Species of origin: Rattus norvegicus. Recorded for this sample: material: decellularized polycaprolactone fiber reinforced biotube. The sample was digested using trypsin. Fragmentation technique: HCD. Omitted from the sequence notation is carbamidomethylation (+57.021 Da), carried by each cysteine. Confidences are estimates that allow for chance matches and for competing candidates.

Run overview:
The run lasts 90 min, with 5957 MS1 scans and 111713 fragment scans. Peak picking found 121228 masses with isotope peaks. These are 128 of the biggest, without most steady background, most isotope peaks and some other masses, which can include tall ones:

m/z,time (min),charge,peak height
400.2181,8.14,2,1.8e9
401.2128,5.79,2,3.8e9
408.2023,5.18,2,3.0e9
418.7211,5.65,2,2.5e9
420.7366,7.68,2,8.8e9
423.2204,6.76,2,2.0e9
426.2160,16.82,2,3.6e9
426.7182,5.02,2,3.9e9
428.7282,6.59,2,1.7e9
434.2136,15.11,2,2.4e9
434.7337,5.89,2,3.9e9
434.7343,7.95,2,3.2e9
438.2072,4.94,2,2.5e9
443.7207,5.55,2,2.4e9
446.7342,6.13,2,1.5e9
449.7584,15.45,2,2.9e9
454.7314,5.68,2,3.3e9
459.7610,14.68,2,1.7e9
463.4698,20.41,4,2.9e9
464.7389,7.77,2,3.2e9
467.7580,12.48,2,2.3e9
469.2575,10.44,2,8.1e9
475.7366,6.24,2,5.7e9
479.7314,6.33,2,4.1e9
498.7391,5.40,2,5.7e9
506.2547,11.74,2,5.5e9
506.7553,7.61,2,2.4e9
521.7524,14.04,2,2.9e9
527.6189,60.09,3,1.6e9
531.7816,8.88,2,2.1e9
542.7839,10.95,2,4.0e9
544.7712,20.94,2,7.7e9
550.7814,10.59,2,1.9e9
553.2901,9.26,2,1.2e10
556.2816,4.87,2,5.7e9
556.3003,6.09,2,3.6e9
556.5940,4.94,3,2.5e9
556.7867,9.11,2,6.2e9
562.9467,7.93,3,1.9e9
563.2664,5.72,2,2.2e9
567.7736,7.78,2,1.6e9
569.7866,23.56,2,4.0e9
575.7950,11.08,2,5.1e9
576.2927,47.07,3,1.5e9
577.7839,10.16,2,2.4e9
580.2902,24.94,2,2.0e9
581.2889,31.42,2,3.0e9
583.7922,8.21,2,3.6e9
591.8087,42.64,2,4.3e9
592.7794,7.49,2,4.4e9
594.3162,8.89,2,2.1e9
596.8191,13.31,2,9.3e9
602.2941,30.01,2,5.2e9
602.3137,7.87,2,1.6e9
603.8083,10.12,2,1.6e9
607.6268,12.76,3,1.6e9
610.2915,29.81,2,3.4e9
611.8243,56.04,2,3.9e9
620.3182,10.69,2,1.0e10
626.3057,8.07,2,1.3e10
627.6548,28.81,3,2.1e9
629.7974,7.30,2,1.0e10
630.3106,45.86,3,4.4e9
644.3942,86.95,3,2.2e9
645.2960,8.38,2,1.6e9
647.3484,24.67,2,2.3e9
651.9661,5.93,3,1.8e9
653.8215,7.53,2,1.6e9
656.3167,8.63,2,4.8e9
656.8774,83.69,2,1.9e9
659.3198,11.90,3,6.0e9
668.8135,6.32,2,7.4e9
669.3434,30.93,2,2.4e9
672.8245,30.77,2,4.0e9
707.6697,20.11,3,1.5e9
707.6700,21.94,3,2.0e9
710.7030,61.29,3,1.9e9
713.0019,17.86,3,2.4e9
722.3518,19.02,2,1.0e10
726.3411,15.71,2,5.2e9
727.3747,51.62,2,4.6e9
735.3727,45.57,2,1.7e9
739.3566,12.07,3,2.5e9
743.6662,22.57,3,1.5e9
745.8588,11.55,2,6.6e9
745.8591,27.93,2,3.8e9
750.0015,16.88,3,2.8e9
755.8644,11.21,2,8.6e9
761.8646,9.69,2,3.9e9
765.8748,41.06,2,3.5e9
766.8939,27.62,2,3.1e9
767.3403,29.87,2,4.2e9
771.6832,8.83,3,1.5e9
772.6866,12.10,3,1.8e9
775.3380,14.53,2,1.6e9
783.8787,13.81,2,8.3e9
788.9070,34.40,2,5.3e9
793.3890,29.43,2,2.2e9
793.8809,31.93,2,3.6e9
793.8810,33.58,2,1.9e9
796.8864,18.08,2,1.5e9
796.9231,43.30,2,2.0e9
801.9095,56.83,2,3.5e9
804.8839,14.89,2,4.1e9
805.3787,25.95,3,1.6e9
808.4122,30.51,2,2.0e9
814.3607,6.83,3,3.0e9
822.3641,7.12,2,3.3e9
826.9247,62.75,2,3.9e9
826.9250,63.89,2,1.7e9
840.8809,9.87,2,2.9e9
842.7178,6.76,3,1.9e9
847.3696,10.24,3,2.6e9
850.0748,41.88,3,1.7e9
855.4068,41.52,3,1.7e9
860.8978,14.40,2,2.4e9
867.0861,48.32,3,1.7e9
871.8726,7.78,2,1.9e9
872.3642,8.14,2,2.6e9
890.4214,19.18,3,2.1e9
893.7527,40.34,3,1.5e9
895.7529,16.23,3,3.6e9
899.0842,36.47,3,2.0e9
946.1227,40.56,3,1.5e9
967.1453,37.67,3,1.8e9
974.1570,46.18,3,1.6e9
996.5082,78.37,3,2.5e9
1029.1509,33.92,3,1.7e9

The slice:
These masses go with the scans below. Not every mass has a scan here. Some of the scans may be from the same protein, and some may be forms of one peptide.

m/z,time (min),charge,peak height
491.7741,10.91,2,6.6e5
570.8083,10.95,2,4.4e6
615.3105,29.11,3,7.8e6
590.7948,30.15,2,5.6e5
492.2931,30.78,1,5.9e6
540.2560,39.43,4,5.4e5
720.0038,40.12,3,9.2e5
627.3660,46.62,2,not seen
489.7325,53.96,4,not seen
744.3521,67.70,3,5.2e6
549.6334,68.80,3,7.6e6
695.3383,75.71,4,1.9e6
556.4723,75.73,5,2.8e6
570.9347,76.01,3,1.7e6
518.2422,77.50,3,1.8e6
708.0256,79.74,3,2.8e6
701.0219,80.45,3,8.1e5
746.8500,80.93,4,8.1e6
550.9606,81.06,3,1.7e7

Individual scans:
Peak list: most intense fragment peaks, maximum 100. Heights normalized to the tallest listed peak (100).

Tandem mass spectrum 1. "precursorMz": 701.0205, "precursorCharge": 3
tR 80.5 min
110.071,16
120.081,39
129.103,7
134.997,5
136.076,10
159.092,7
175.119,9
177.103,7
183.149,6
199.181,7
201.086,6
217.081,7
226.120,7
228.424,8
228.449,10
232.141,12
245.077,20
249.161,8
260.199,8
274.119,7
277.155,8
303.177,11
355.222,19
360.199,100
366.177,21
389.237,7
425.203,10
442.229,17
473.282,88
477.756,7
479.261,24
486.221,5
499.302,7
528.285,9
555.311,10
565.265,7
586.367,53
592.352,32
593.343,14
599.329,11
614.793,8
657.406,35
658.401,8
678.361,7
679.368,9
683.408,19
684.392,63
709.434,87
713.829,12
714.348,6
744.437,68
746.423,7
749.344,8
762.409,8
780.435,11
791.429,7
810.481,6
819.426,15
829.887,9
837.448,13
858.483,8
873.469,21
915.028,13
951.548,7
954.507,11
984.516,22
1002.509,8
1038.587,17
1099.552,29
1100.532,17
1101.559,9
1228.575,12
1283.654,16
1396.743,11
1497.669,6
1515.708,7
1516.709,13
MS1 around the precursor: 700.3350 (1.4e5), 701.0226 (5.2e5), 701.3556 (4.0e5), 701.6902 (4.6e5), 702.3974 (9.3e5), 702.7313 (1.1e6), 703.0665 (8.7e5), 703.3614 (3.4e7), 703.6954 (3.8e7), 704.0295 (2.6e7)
Sequence: DLHIISTGFDEESAILGAGR
Posterior probability: 0.99
Source protein: RCR-type E3 ubiquitin transferase (Mycbp2, A0A8I6A2N3)
What each peak is: y1 (175.119); y2 (232.141); y3 (303.177); y4 (360.199); y5 (473.282); y6 (586.367); y7 (657.406); y8 (744.437); y9 (873.469); y10 (1002.509); b3 (366.177); b4 (479.261); b5 (592.352); b6 (679.368); b7 (780.435); b8 (837.448); b9 (984.516); b10 (1099.552); b11 (1228.575); b11++ (614.793); b14 (1515.708); y11-NH3 (1100.532); b7-H2O (762.409); b8-H2O (819.426); b13-H2O++ (713.829); b14-H2O (1497.669); b14-H2O++ (749.344); int(ES) (217.081); int(DE) (245.077); immonium H (110.071); immonium F (120.081); b14 M+1 (1516.709)

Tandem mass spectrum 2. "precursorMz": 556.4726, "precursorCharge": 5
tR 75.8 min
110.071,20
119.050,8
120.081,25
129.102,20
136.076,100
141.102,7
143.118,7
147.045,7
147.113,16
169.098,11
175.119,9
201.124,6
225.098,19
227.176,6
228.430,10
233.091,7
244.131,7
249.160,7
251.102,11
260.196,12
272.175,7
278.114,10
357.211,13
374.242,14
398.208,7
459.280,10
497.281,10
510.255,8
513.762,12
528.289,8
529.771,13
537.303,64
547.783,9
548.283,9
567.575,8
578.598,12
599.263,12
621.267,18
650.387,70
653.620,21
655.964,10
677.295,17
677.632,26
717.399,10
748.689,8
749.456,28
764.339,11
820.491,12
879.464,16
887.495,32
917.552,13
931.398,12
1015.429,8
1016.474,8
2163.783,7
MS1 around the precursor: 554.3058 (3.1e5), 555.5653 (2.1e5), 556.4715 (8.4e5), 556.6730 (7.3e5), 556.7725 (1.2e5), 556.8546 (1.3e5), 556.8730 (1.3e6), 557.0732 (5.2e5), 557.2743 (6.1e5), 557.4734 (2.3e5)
Sequence: YDKIEDMAMM(ox)THLHEPAVLYNLK
Posterior probability: 0.85
Source protein: Myosin-4 (Myh4, Q29RW1)
What each peak is: y1 (147.113); y2 (260.196); y3 (374.242); y4 (537.303); y5 (650.387); y6 (749.456); y7 (820.491); y8 (917.552); y8++ (459.280); y12++ (717.399); b6 (764.339); b15++ (931.398); b15+++ (621.267); b16+++ (653.620); b17++ (1015.429); b17+++ (677.295); y1-H2O (129.102); y3-NH3 (357.211); a2 (251.102); int(PA-CO) (141.102); int(PA) (169.098); int(DK) (244.131); int(YN) (278.114); immonium H (110.071); immonium Y (136.076); b17+++ M+1 (677.632)

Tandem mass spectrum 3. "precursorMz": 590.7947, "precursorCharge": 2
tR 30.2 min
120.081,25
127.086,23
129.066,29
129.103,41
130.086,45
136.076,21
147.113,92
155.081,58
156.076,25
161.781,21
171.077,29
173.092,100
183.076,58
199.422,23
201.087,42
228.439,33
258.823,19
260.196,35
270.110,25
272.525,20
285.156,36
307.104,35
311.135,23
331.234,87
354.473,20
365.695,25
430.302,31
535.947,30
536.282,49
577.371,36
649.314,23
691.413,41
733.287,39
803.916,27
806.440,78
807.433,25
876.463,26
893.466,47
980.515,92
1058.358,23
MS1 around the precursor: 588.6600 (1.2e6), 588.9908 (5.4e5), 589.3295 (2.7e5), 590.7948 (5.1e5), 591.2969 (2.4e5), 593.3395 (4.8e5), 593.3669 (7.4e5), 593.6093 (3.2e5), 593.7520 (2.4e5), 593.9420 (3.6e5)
Sequence: EASSDNFVAIK
Posterior probability: 0.99
Source protein: UBX domain-containing protein 4 (Ubxn4, Q5HZY0)
What each peak is: y1 (147.113); y2 (260.196); y3 (331.234); y4 (430.302); y5 (577.371); y6 (691.413); y7 (806.440); y8 (893.466); b2 (201.087); y1-H2O (129.103); y1-NH3 (130.086); b2-H2O (183.076); b3-H2O (270.110); a2 (173.092); immonium F (120.081)

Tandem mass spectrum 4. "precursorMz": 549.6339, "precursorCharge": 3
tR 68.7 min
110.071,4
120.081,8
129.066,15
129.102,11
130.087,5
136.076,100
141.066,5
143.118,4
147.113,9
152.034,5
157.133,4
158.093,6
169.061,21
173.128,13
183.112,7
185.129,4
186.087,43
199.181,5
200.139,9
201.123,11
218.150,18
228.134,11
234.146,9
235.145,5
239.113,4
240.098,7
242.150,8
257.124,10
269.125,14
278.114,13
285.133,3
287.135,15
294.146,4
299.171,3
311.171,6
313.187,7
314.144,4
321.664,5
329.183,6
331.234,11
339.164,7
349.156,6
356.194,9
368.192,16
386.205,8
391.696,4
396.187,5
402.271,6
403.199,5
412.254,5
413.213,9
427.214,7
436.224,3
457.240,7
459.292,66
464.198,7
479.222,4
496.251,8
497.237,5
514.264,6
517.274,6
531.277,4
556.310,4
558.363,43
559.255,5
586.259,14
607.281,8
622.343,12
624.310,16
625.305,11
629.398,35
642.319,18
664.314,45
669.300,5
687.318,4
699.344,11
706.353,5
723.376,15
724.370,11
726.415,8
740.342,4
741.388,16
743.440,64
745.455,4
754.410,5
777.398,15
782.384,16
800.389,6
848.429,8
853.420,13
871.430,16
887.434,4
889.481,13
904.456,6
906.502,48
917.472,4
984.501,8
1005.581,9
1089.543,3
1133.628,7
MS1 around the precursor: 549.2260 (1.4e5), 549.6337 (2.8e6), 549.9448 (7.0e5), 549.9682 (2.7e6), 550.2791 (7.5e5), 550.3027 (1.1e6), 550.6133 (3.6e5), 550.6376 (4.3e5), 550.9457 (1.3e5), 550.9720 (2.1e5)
Sequence: GQTVQQVYNAVGALAK
Posterior probability: 0.99
Source protein: a variant or close relative of Myosin-4 (Myh4, Q29RW1)
What each peak is: y1 (147.113); y2 (218.150); y3 (331.234); y4 (402.271); y5 (459.292); y6 (558.363); y7 (629.398); y8 (743.440); y9 (906.502); y10 (1005.581); y11 (1133.628); b2 (186.087); b3 (287.135); b4 (386.205); b5 (514.264); b6 (642.319); b7 (741.388); b8 (904.456); y1-H2O (129.102); y1-NH3 (130.087); y2-H2O (200.139); y2-NH3 (201.123); y8-NH3 (726.415); y9-NH3 (889.481); b2-NH3 (169.061); b3-H2O (269.125); b4-H2O (368.192); b5-H2O (496.251); b5-NH3 (497.237); b6-H2O (624.310); b7-H2O (723.376); a2 (158.093); int(GA) (129.066); int(AL-CO) (157.133); int(AL) (185.129); int(VQ) (228.134); int(GAL) (242.150); int(QQ) (257.124); int(YN) (278.114); int(AVGA) (299.171); int(QTV-H2O) (311.171); int(GALA) (313.187); int(QTV) (329.183); int(VQQ) (356.194); int(QTVQ) (457.240); immonium Y (136.076)
Likely also present: FHTEALTALLSDDSK (3+), giving y2 (234.146); b2 (285.133); y4 (464.198); b5 (586.259); y6 (664.314); b6 (699.344); y7 (777.398); b7 (800.389); b8 (871.430)

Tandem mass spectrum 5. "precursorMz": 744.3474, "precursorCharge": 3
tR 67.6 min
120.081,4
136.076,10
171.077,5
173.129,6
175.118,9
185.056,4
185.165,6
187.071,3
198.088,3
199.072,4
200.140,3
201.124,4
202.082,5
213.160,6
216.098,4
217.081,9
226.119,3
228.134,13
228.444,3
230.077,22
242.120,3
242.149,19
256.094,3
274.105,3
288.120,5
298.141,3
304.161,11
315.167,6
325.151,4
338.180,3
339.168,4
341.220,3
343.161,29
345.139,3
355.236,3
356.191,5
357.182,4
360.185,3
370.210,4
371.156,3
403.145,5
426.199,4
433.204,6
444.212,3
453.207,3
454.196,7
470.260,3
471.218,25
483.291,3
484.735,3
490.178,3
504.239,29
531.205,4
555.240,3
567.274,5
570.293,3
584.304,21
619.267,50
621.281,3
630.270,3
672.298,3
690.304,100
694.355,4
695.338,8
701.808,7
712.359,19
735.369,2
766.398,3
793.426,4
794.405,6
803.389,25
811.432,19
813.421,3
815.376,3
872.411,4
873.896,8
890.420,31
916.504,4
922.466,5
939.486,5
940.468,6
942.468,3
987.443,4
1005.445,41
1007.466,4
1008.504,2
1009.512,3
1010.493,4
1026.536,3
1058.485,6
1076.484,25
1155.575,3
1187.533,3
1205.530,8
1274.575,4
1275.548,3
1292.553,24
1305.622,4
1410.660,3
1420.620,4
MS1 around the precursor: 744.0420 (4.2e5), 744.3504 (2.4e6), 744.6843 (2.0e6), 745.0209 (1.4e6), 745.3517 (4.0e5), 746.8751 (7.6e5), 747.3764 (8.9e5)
Sequence: NDLQLQVQSEADSLADAEER
Posterior probability: 0.90
Source protein: a variant or close relative of Myosin-4 (Myh4, Q29RW1)
What each peak is: y1 (175.118); y2 (304.161); y3 (433.204); y4 (504.239); y5 (619.267); y6 (690.304); y7 (803.389); y8 (890.420); y9 (1005.445); y10 (1076.484); y11 (1205.530); y12 (1292.553); y13 (1420.620); b2 (230.077); b3 (343.161); b4 (471.218); b5 (584.304); b6 (712.359); b7 (811.432); b8 (939.486); b10 (1155.575); y6-H2O (672.298); y8-H2O (872.411); y9-H2O (987.443); y10-H2O (1058.485); y13-H2O++ (701.808); y15-H2O++ (815.376); b3-H2O (325.151); b4-H2O (453.207); b4-NH3 (454.196); b5-NH3 (567.274); b6-H2O (694.355); b6-NH3 (695.338); b7-H2O (793.426); b7-NH3 (794.405); b8-NH3 (922.466); b9-H2O (1008.504); b13-H2O (1410.660); a2 (202.082); a3 (315.167); int(SL-CO) (173.129); int(AD) (187.071); int(QS-H2O) (198.088); int(SE-H2O) (199.072); int(QV-CO) (200.140); int(SL) (201.124); int(QS) (216.098); int(SE) (217.081); int(QV) (228.134); int(LQ) (242.149); int(ADS-H2O) (256.094); int(ADS) (274.105); int(SEA) (288.120); int(LQV) (341.220); int(QSE) (345.139); int(LQL) (355.236); int(QVQ) (356.191); int(QLQ) (370.210); int(SEAD) (403.145); int(VQSE) (444.212); int(DLQL) (470.260); int(LQLQ) (483.291); b9-H2O M+1 (1009.512)

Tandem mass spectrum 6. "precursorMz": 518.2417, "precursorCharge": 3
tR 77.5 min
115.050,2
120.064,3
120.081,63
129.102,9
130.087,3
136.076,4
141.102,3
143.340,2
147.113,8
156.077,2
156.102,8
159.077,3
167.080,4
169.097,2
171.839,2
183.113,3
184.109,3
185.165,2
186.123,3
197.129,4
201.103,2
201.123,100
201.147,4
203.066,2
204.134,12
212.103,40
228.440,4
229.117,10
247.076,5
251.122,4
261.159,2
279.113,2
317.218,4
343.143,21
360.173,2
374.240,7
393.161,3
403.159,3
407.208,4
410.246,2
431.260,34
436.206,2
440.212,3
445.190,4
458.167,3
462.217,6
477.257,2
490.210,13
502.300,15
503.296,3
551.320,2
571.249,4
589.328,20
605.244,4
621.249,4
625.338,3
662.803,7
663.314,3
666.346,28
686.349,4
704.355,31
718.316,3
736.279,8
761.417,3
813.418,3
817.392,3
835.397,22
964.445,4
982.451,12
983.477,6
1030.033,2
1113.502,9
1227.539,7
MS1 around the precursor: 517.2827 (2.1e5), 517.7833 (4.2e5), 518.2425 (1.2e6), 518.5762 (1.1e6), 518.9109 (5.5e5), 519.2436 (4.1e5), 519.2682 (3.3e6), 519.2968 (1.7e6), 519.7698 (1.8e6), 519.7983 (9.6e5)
Sequence: DIPNMFMDSAGGLGK
Posterior probability: 0.99
Source protein: Erlin-2 (Erlin2, B5DEH2)
What each peak is: y1 (147.113); y2 (204.134); y3 (317.218); y4 (374.240); y5 (431.260); y6 (502.300); y7 (589.328); y8 (704.355); y9 (835.397); y10 (982.451); y11 (1113.502); y12 (1227.539); y13++ (662.803); b2 (229.117); b4 (440.212); b5 (571.249); b6 (718.316); y1-H2O (129.102); y1-NH3 (130.087); y2-H2O (186.123); y8-H2O (686.349); y9-H2O (817.392); y10-H2O (964.445); a2 (201.123); int(GG) (115.050); int(SA) (159.077); int(PN-CO) (184.109); int(DS) (203.066); int(PN) (212.103); int(MD) (247.076); int(MF-CO) (251.122); int(MF) (279.113); int(PNM) (343.143); int(NMF) (393.161); int(PNMF) (490.210); int(PNMFM) (621.249); int(PNMFMD) (736.279); immonium F (120.081)

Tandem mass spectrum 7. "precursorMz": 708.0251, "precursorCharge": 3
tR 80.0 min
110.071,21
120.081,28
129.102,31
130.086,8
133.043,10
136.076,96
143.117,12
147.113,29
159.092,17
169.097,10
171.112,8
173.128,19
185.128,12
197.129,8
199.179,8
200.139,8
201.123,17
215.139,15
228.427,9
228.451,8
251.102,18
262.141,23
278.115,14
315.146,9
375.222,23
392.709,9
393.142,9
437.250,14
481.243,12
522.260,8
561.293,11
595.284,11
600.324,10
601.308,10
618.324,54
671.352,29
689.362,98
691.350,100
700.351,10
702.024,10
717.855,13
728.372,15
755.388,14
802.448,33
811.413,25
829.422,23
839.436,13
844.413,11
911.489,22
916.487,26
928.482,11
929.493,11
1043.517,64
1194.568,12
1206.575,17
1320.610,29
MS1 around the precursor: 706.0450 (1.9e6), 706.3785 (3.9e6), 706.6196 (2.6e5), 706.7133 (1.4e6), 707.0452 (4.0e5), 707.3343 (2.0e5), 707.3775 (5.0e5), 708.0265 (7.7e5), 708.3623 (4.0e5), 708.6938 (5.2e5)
Sequence: SLVHYAGTVDYNIAGWLDK
Posterior probability: 0.99
Source protein: a variant or close relative of Myosin-4 (Myh4, Q29RW1)
What each peak is: y1 (147.113); y2 (262.141); y3 (375.222); y4 (561.293); y5 (618.324); y6 (689.362); y7 (802.448); y8 (916.487); y10 (1194.568); b2 (201.123); b4 (437.250); b6 (671.352); b7 (728.372); b8 (829.422); b9 (928.482); b10 (1043.517); b10++ (522.260); b11 (1206.575); b12 (1320.610); y1-H2O (129.102); y1-NH3 (130.086); y13-NH3++ (717.855); b8-H2O (811.413); a2 (173.128); precursor-H2O+++ (702.024); int(IA) (185.128); int(YN) (278.115); int(AGW) (315.146); int(DYN) (393.142); immonium H (110.071); immonium Y (136.076); immonium W (159.092); b9 M+1 (929.493)

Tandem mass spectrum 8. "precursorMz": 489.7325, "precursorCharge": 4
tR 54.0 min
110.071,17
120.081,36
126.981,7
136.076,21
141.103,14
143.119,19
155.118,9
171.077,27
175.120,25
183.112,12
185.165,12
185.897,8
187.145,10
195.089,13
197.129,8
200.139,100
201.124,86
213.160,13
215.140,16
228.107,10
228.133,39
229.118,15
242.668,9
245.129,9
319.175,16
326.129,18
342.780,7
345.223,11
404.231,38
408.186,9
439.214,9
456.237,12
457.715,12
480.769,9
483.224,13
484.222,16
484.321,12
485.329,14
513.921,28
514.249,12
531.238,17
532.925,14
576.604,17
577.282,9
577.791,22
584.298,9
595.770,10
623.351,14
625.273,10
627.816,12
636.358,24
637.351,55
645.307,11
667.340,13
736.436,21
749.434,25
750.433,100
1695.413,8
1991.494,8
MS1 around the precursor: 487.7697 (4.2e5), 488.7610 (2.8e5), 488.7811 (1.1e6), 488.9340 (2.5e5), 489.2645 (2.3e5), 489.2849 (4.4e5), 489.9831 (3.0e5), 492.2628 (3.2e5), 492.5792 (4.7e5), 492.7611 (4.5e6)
Sequence: DLMGHIVEFSQDQHGSR
Posterior probability: 0.99
Source protein: Pumilio RNA-binding family member 2 (Pum2, A0A0G2K8F9)
What each peak is: y1 (175.120); y3 (319.175); y4 (456.237); y5 (584.298); y8++ (457.715); y9++ (531.238); y10++ (595.770); y11++ (645.307); y13+++ (513.921); y14+++ (532.925); y15+++ (576.604); b2 (229.118); b6 (667.340); y2-NH3 (245.129); b8-H2O++ (439.214); a2 (201.124); int(MGH) (326.129); immonium H (110.071); immonium F (120.081)

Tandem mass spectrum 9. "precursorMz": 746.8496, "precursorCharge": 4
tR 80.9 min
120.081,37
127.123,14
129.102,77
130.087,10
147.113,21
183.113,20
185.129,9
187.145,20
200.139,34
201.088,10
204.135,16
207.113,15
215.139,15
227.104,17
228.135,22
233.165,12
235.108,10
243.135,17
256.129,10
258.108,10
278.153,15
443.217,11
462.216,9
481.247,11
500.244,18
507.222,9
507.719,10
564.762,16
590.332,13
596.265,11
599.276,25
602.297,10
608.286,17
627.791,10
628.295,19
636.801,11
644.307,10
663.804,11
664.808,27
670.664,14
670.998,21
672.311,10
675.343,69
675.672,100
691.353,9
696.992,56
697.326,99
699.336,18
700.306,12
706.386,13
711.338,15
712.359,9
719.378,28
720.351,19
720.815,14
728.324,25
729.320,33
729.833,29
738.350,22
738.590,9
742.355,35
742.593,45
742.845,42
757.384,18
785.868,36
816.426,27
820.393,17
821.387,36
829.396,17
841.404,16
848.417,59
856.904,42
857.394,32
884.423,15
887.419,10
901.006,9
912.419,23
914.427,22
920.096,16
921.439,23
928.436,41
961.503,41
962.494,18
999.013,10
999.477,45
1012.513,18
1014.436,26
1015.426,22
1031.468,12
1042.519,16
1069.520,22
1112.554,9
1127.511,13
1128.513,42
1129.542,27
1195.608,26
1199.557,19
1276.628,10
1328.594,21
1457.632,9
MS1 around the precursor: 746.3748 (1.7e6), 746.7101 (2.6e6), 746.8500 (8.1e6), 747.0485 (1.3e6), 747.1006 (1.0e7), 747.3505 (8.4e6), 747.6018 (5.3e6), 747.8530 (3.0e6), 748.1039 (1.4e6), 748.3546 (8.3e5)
Sequence: QVEQEKCELQAALEEAEASLEHEEGK
Posterior probability: 0.50
Close rivals: QVEQEKCEIQAALEEAEASLEHEEGK (0.50)
Source protein: a variant or close relative of Myosin-4 (Myh4, Q29RW1)
What each peak is for the leading candidate: y1 (147.113); y2 (204.135); y4 (462.216); y5 (599.276); y6 (728.324); y7 (841.404); y8 (928.436); y9 (999.477); y9++ (500.244); y10 (1128.513); y10++ (564.762); y11 (1199.557); y12 (1328.594); y12++ (664.808); y13 (1457.632); y13++ (729.320); y14++ (785.868); y15++ (821.387); y16++ (856.904); b2 (228.135); b10++ (636.801); b11++ (672.311); y1-H2O (129.102); y1-NH3 (130.087); y13-NH3++ (720.815); y17-NH3++ (912.419); b5-H2O (596.265); b8-NH3 (1014.436); b8-H2O++ (507.222); b8-NH3++ (507.719); b9-NH3 (1127.511); b10-H2O++ (627.791); b10-NH3++ (628.295); b11-NH3++ (663.804); b14-NH3++ (820.393); b15-H2O++ (884.423); a2 (200.139); precursor-H2O++++ (742.355); precursor-NH3++++ (742.593); int(ALEE) (443.217); precursor-NH3++++ M+1 (742.845)

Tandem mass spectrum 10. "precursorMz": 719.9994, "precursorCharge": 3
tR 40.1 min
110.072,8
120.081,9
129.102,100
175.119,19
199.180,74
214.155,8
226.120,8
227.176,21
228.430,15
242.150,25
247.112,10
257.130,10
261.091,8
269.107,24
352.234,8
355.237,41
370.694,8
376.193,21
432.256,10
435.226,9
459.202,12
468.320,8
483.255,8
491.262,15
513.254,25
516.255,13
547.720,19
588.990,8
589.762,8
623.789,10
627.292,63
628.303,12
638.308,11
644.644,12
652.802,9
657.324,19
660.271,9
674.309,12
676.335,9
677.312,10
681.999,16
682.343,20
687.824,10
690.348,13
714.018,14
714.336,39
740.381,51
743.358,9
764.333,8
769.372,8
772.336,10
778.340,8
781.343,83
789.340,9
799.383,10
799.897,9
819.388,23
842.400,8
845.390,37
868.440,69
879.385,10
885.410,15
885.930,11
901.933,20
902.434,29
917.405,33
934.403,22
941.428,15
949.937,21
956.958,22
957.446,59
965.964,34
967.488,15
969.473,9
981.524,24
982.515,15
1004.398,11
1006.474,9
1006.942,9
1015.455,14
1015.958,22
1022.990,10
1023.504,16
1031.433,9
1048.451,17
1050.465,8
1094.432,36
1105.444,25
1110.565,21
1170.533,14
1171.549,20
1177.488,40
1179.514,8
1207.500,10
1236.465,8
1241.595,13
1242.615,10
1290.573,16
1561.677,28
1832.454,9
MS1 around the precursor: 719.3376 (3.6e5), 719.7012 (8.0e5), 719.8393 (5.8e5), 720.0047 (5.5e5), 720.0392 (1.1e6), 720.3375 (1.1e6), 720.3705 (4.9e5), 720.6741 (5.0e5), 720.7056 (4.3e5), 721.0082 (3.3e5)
Sequence: KMEGDLNEMEIQLNHSNR
Posterior probability: 0.90
Source protein: a variant or close relative of Myosin-4 (Myh4, Q29RW1)
What each peak is: y1 (175.119); y3 (376.193); y4 (513.254); y4++ (257.130); y5 (627.292); y6 (740.381); y6++ (370.694); y7 (868.440); y8 (981.524); y8++ (491.262); y9 (1110.565); y10 (1241.595); y13++ (799.383); y15++ (885.410); y16++ (949.937); y17++ (1015.455); b6 (674.309); b8 (917.405); b8++ (459.202); b9 (1048.451); b10 (1177.488); b11 (1290.573); y11-NH3++ (677.312); y16-NH3++ (941.428); y17-NH3++ (1006.942); precursor-NH3+++ (714.336); int(IQL) (355.237); immonium H (110.072); y17++ M+1 (1015.958)

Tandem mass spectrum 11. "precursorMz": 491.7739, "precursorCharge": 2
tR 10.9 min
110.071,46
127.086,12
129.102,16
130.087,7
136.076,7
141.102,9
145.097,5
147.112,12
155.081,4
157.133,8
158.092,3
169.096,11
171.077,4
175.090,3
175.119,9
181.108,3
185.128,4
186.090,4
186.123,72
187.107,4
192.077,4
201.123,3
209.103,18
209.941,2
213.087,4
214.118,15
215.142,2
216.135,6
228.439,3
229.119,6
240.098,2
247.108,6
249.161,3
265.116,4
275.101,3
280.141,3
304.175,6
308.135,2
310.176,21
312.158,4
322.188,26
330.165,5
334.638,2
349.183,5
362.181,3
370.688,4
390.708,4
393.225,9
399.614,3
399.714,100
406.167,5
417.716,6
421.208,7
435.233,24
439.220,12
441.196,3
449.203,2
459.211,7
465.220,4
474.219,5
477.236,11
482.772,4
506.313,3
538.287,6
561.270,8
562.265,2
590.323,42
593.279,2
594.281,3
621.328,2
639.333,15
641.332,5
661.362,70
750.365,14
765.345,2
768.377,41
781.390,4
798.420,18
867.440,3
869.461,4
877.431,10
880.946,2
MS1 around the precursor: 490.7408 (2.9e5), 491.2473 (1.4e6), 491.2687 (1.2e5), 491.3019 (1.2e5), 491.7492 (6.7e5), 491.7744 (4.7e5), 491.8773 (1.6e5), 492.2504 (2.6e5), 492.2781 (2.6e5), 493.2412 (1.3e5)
Sequence: LAHALQSSR
Posterior probability: 0.99
Source protein: a variant or close relative of Myosin-4 (Myh4, Q29RW1)
What each peak is: y1 (175.119); y3 (349.183); y4 (477.236); y5 (590.323); y6 (661.362); y7 (798.420); y7++ (399.714); y8 (869.461); y8++ (435.233); b2 (185.128); b3 (322.188); b4 (393.225); b5 (506.313); y1-NH3 (158.092); y7-NH3 (781.390); y7-H2O++ (390.708); b3-H2O (304.175); a2 (157.133); precursor-H2O++ (482.772); int(AH-CO) (181.108); int(AH) (209.103); int(AHA) (280.141); immonium H (110.071)

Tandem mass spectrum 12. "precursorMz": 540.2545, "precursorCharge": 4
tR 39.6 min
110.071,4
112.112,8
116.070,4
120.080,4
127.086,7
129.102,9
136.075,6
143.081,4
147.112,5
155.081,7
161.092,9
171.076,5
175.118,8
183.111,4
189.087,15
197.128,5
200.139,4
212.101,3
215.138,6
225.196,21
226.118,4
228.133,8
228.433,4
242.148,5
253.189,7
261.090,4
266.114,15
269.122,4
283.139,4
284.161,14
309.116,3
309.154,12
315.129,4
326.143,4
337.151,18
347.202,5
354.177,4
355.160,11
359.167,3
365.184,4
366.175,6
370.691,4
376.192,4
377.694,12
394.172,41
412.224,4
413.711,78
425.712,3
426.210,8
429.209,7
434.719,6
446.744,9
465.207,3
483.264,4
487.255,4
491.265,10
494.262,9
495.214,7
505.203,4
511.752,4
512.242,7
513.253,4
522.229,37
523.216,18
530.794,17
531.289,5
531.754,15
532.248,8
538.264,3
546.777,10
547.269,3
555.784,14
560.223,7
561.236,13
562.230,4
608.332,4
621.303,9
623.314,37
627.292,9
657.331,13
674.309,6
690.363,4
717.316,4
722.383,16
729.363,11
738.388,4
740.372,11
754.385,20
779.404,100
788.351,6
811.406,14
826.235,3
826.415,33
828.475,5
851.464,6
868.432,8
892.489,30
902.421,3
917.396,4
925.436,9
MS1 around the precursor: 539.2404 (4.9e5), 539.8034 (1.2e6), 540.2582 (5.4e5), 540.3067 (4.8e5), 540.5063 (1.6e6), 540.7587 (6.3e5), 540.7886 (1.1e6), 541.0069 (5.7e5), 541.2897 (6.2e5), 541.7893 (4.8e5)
The same neutral mass as scan 10, in a different charge state and at about the same time. The peaks in common include scan 10's y1, y3, y4, y5, y6, y6++, y7 and y8++.
Sequence: KMEGDLNEMEIQLNHSNR
Posterior probability: 0.99
Source protein: a variant or close relative of Myosin-4 (Myh4, Q29RW1)
What each peak is: y1 (175.118); y3 (376.192); y4 (513.253); y5 (627.292); y6 (740.372); y6++ (370.691); y7 (868.432); y7++ (434.719); y8++ (491.265); y9++ (555.784); y10++ (621.303); b5 (561.236); b6 (674.309); b7 (788.351); b8 (917.396); y3-NH3 (359.167); y7-H2O++ (425.712); y7-NH3++ (426.210); y9-H2O++ (546.777); y9-NH3++ (547.269); immonium H (110.071)

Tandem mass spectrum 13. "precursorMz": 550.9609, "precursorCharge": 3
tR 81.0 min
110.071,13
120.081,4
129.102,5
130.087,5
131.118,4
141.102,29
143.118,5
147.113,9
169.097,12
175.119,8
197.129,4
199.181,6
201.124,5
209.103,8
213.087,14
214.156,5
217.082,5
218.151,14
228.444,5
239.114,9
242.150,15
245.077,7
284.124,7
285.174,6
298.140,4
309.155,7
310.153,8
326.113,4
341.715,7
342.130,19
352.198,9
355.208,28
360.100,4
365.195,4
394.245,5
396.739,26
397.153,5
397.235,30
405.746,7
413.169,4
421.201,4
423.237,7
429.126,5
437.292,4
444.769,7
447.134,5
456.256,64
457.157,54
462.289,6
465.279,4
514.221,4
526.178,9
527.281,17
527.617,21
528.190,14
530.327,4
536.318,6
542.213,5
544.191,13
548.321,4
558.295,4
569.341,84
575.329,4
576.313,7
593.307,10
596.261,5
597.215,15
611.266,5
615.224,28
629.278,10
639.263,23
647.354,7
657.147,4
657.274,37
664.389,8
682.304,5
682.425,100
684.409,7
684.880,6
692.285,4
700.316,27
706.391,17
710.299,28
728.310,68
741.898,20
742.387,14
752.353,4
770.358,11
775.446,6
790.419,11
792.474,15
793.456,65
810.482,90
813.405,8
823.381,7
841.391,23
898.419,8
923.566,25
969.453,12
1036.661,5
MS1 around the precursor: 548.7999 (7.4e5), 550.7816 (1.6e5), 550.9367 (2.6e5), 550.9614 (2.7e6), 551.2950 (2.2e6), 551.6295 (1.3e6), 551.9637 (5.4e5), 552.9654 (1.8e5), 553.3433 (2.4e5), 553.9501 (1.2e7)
Sequence: APDEDSLIQLLTHAK
Posterior probability: 0.99
Source protein: Peptidyl-tRNA hydrolase 2, mitochondrial (Ptrh2, F6S1A7)
What each peak is: y1 (147.113); y2 (218.151); y3 (355.208); y4 (456.256); y5 (569.341); y5++ (285.174); y6 (682.425); y6++ (341.715); y7 (810.482); y7++ (405.746); y8 (923.566); y8++ (462.289); y9 (1036.661); y13++ (741.898); y14++ (790.419); y14+++ (527.281); b2 (169.097); b3 (284.124); b4 (413.169); b5 (528.190); b6 (615.224); b7 (728.310); b8 (841.391); b9 (969.453); y1-H2O (129.102); y1-NH3 (130.087); y2-NH3 (201.124); y7-H2O (792.474); y7-NH3 (793.456); y7-H2O++ (396.739); y7-NH3++ (397.235); b6-H2O (597.215); b7-H2O (710.299); b8-H2O (823.381); a2 (141.102); a7 (700.316); a8 (813.405); int(HA) (209.103); int(PD) (213.087); int(IQ-CO) (214.156); int(DE-CO) (217.082); int(TH) (239.114); int(IQ) (242.150); int(DE) (245.077); int(THA) (310.153); int(PDE) (342.130); int(LTH) (352.198); int(LTHA) (423.237); int(DEDS) (447.134); int(PDED) (457.157); int(LLTH) (465.279); int(PDEDS) (544.191); int(PDEDSL) (657.274); immonium H (110.071); y14+++ M+1 (527.617)

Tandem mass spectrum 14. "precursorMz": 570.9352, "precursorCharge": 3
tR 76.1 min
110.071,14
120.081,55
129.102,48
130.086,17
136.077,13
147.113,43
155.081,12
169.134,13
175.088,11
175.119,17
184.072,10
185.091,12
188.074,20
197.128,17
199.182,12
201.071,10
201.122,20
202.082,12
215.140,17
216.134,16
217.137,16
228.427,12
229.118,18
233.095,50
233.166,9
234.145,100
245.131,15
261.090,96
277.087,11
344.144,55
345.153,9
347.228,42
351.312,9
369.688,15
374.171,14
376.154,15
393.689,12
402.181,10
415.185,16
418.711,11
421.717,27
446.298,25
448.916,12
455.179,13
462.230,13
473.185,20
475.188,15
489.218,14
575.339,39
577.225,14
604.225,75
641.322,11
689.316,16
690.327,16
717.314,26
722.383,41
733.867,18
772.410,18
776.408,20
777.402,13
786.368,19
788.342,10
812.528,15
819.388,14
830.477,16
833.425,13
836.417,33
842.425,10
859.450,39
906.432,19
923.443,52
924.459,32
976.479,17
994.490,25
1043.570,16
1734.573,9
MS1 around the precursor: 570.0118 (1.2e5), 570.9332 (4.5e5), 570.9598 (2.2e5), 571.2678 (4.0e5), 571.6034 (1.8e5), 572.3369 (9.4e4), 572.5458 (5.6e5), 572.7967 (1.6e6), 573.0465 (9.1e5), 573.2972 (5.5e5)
Sequence: MEIDDLASNM(ox)EVISK
Posterior probability: 0.99
Source protein: a variant or close relative of Myosin-4 (Myh4, Q29RW1)
What each peak is: y1 (147.113); y2 (234.145); y3 (347.228); y4 (446.298); y5 (575.339); y6 (722.383); y7 (836.417); y7++ (418.711); y8 (923.443); y8++ (462.230); y9 (994.490); b2 (261.090); b3 (374.171); b5 (604.225); b6 (717.314); b7 (788.342); y1-H2O (129.102); y1-NH3 (130.086); y2-H2O (216.134); y4-NH3++ (215.140); y7-NH3 (819.388); y8-CH4SO (859.450); y8-NH3 (906.432); y9-H2O (976.479); y10-CH4SO (1043.570); a2 (233.095); a6 (689.316); int(SN-H2O) (184.072); int(IS) (201.122); int(SN) (202.082); int(ID) (229.118); int(M(ox)E) (277.087); int(IDD) (344.144); int(M(ox)EV) (376.154); int(DDLA) (415.185); int(EIDD) (473.185)

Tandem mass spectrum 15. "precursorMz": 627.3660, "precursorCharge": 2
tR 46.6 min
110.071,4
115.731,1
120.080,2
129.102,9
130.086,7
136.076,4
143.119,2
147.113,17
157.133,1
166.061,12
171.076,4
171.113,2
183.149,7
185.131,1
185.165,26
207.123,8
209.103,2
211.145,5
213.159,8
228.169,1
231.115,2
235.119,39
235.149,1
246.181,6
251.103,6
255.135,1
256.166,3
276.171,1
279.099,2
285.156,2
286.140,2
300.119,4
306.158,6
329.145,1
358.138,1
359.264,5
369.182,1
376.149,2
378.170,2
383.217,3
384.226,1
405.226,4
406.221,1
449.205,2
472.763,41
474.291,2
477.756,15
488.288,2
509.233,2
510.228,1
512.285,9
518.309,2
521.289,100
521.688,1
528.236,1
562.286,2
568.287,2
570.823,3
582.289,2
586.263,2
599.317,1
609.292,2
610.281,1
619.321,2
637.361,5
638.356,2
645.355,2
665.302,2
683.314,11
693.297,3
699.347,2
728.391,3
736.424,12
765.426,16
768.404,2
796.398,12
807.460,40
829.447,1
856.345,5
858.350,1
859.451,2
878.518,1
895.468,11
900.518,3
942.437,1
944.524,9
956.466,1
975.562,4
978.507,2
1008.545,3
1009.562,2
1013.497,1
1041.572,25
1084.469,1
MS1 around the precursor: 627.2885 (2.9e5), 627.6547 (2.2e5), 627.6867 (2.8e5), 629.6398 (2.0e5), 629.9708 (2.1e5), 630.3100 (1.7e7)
Sequence: LVPHAVYDIVK
Posterior probability: 0.99
Source protein: Erlin-2 (Erlin2, B5DEH2)
What each peak is: y1 (147.113); y2 (246.181); y3 (359.264); y4 (474.291); y5 (637.361); y6 (736.424); y7 (807.460); y8 (944.524); y8++ (472.763); y9 (1041.572); y9++ (521.289); y10++ (570.823); b2 (213.159); b5 (518.309); b8 (895.468); b9 (1008.545); y1-H2O (129.102); y1-NH3 (130.086); y2-H2O (228.169); y9-H2O++ (512.285); a2 (185.165); int(AV-CO) (143.119); int(AV) (171.113); int(PH-CO) (207.123); int(HA) (209.103); int(PH) (235.119); int(YD-CO) (251.103); int(YD) (279.099); int(PHA) (306.158); int(VPHA) (405.226); int(AVYD) (449.205); int(PHAVY) (568.287); int(PHAVYD) (683.314); immonium H (110.071); immonium Y (136.076)

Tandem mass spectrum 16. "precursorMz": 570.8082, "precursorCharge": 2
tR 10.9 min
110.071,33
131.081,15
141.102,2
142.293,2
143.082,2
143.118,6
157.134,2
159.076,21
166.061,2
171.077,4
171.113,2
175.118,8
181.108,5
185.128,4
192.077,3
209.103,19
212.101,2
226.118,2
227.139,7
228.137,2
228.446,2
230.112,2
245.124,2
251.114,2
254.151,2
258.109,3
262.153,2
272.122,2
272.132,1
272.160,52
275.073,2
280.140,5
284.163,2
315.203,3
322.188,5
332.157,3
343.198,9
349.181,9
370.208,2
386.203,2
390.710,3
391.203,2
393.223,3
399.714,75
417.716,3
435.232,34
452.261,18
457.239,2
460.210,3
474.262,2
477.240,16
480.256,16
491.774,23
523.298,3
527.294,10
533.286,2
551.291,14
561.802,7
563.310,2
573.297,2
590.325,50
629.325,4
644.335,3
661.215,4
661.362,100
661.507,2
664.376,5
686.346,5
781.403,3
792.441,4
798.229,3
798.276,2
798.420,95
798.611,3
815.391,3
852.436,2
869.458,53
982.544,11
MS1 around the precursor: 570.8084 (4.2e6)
Relative to scan 11, the neutral mass is about 158.07 Da heavier. The peaks in common include scan 11's y3, y4, y5, y6, y7, y7++, y8 and y8++. Moved by the same mass: that scan's b2 to 343.198 (b4 here), b3 to 480.256 (b5 here), b4 to 551.291 (b6 here), b5 to 664.376 (b7 here).
Sequence: SALAHALQSSR
Posterior probability: 0.99
Source protein: a variant or close relative of Myosin-4 (Myh4, Q29RW1)
What each peak is: y1 (175.118); y2 (262.153); y3 (349.181); y4 (477.240); y5 (590.325); y6 (661.362); y7 (798.420); y7++ (399.714); y8 (869.458); y8++ (435.232); y9 (982.544); y9++ (491.774); y10++ (527.294); b2 (159.076); b3 (272.160); b4 (343.198); b5 (480.256); b6 (551.291); b7 (664.376); b8 (792.441); y2-NH3 (245.124); y3-NH3 (332.157); y4-NH3 (460.210); y5-NH3 (573.297); y6-NH3 (644.335); y7-H2O++ (390.710); y7-NH3++ (391.203); y8-NH3 (852.436); b3-H2O (254.151); b6-H2O (533.286); a2 (131.081); a4 (315.203); a5 (452.261); a6 (523.298); precursor-H2O++ (561.802); int(AL-CO) (157.134); int(AH-CO) (181.108); int(AL) (185.128); int(AH) (209.103); int(AHA) (280.140); int(LAH) (322.188); int(ALAH) (393.223); immonium H (110.071)

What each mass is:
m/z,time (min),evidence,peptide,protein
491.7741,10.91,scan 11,LAHALQSSR,a variant or close relative of Myh4
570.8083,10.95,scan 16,SALAHALQSSR,a variant or close relative of Myh4
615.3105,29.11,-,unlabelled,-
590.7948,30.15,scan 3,EASSDNFVAIK,Ubxn4
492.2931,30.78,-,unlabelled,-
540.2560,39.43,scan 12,KMEGDLNEMEIQLNHSNR,a variant or close relative of Myh4
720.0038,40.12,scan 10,KMEGDLNEMEIQLNHSNR,a variant or close relative of Myh4
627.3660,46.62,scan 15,LVPHAVYDIVK,Erlin2
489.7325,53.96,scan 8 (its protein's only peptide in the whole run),DLMGHIVEFSQDQHGSR,Pum2 (rests on one peptide)
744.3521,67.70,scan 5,NDLQLQVQSEADSLADAEER,a variant or close relative of Myh4
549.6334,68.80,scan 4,GQTVQQVYNAVGALAK,a variant or close relative of Myh4
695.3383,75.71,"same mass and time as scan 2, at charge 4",YDKIEDMAMM(ox)THLHEPAVLYNLK,Myh4
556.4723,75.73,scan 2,YDKIEDMAMM(ox)THLHEPAVLYNLK,Myh4
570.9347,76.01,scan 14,MEIDDLASNM(ox)EVISK,a variant or close relative of Myh4
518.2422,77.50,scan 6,DIPNMFMDSAGGLGK,Erlin2
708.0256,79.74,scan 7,SLVHYAGTVDYNIAGWLDK,a variant or close relative of Myh4
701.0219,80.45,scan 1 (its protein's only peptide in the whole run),DLHIISTGFDEESAILGAGR,Mycbp2 (rests on one peptide)
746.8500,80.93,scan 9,QVEQEKCELQAALEEAEASLEHEEGK (I or L uncertain),a variant or close relative of Myh4
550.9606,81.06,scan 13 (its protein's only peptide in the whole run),APDEDSLIQLLTHAK,Ptrh2 (rests on one peptide)

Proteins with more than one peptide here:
- Scans 2, 4, 5, 7, 9, 10, 11, 12, 14 and 16: 9 peptides of Myosin-4 (Myh4, Q29RW1) or of its close relatives.
- Scans 6 and 15: 2 peptides of Erlin-2 (Erlin2, B5DEH2). These scans cover residues 95-105 and 300-314 of its 339 residues.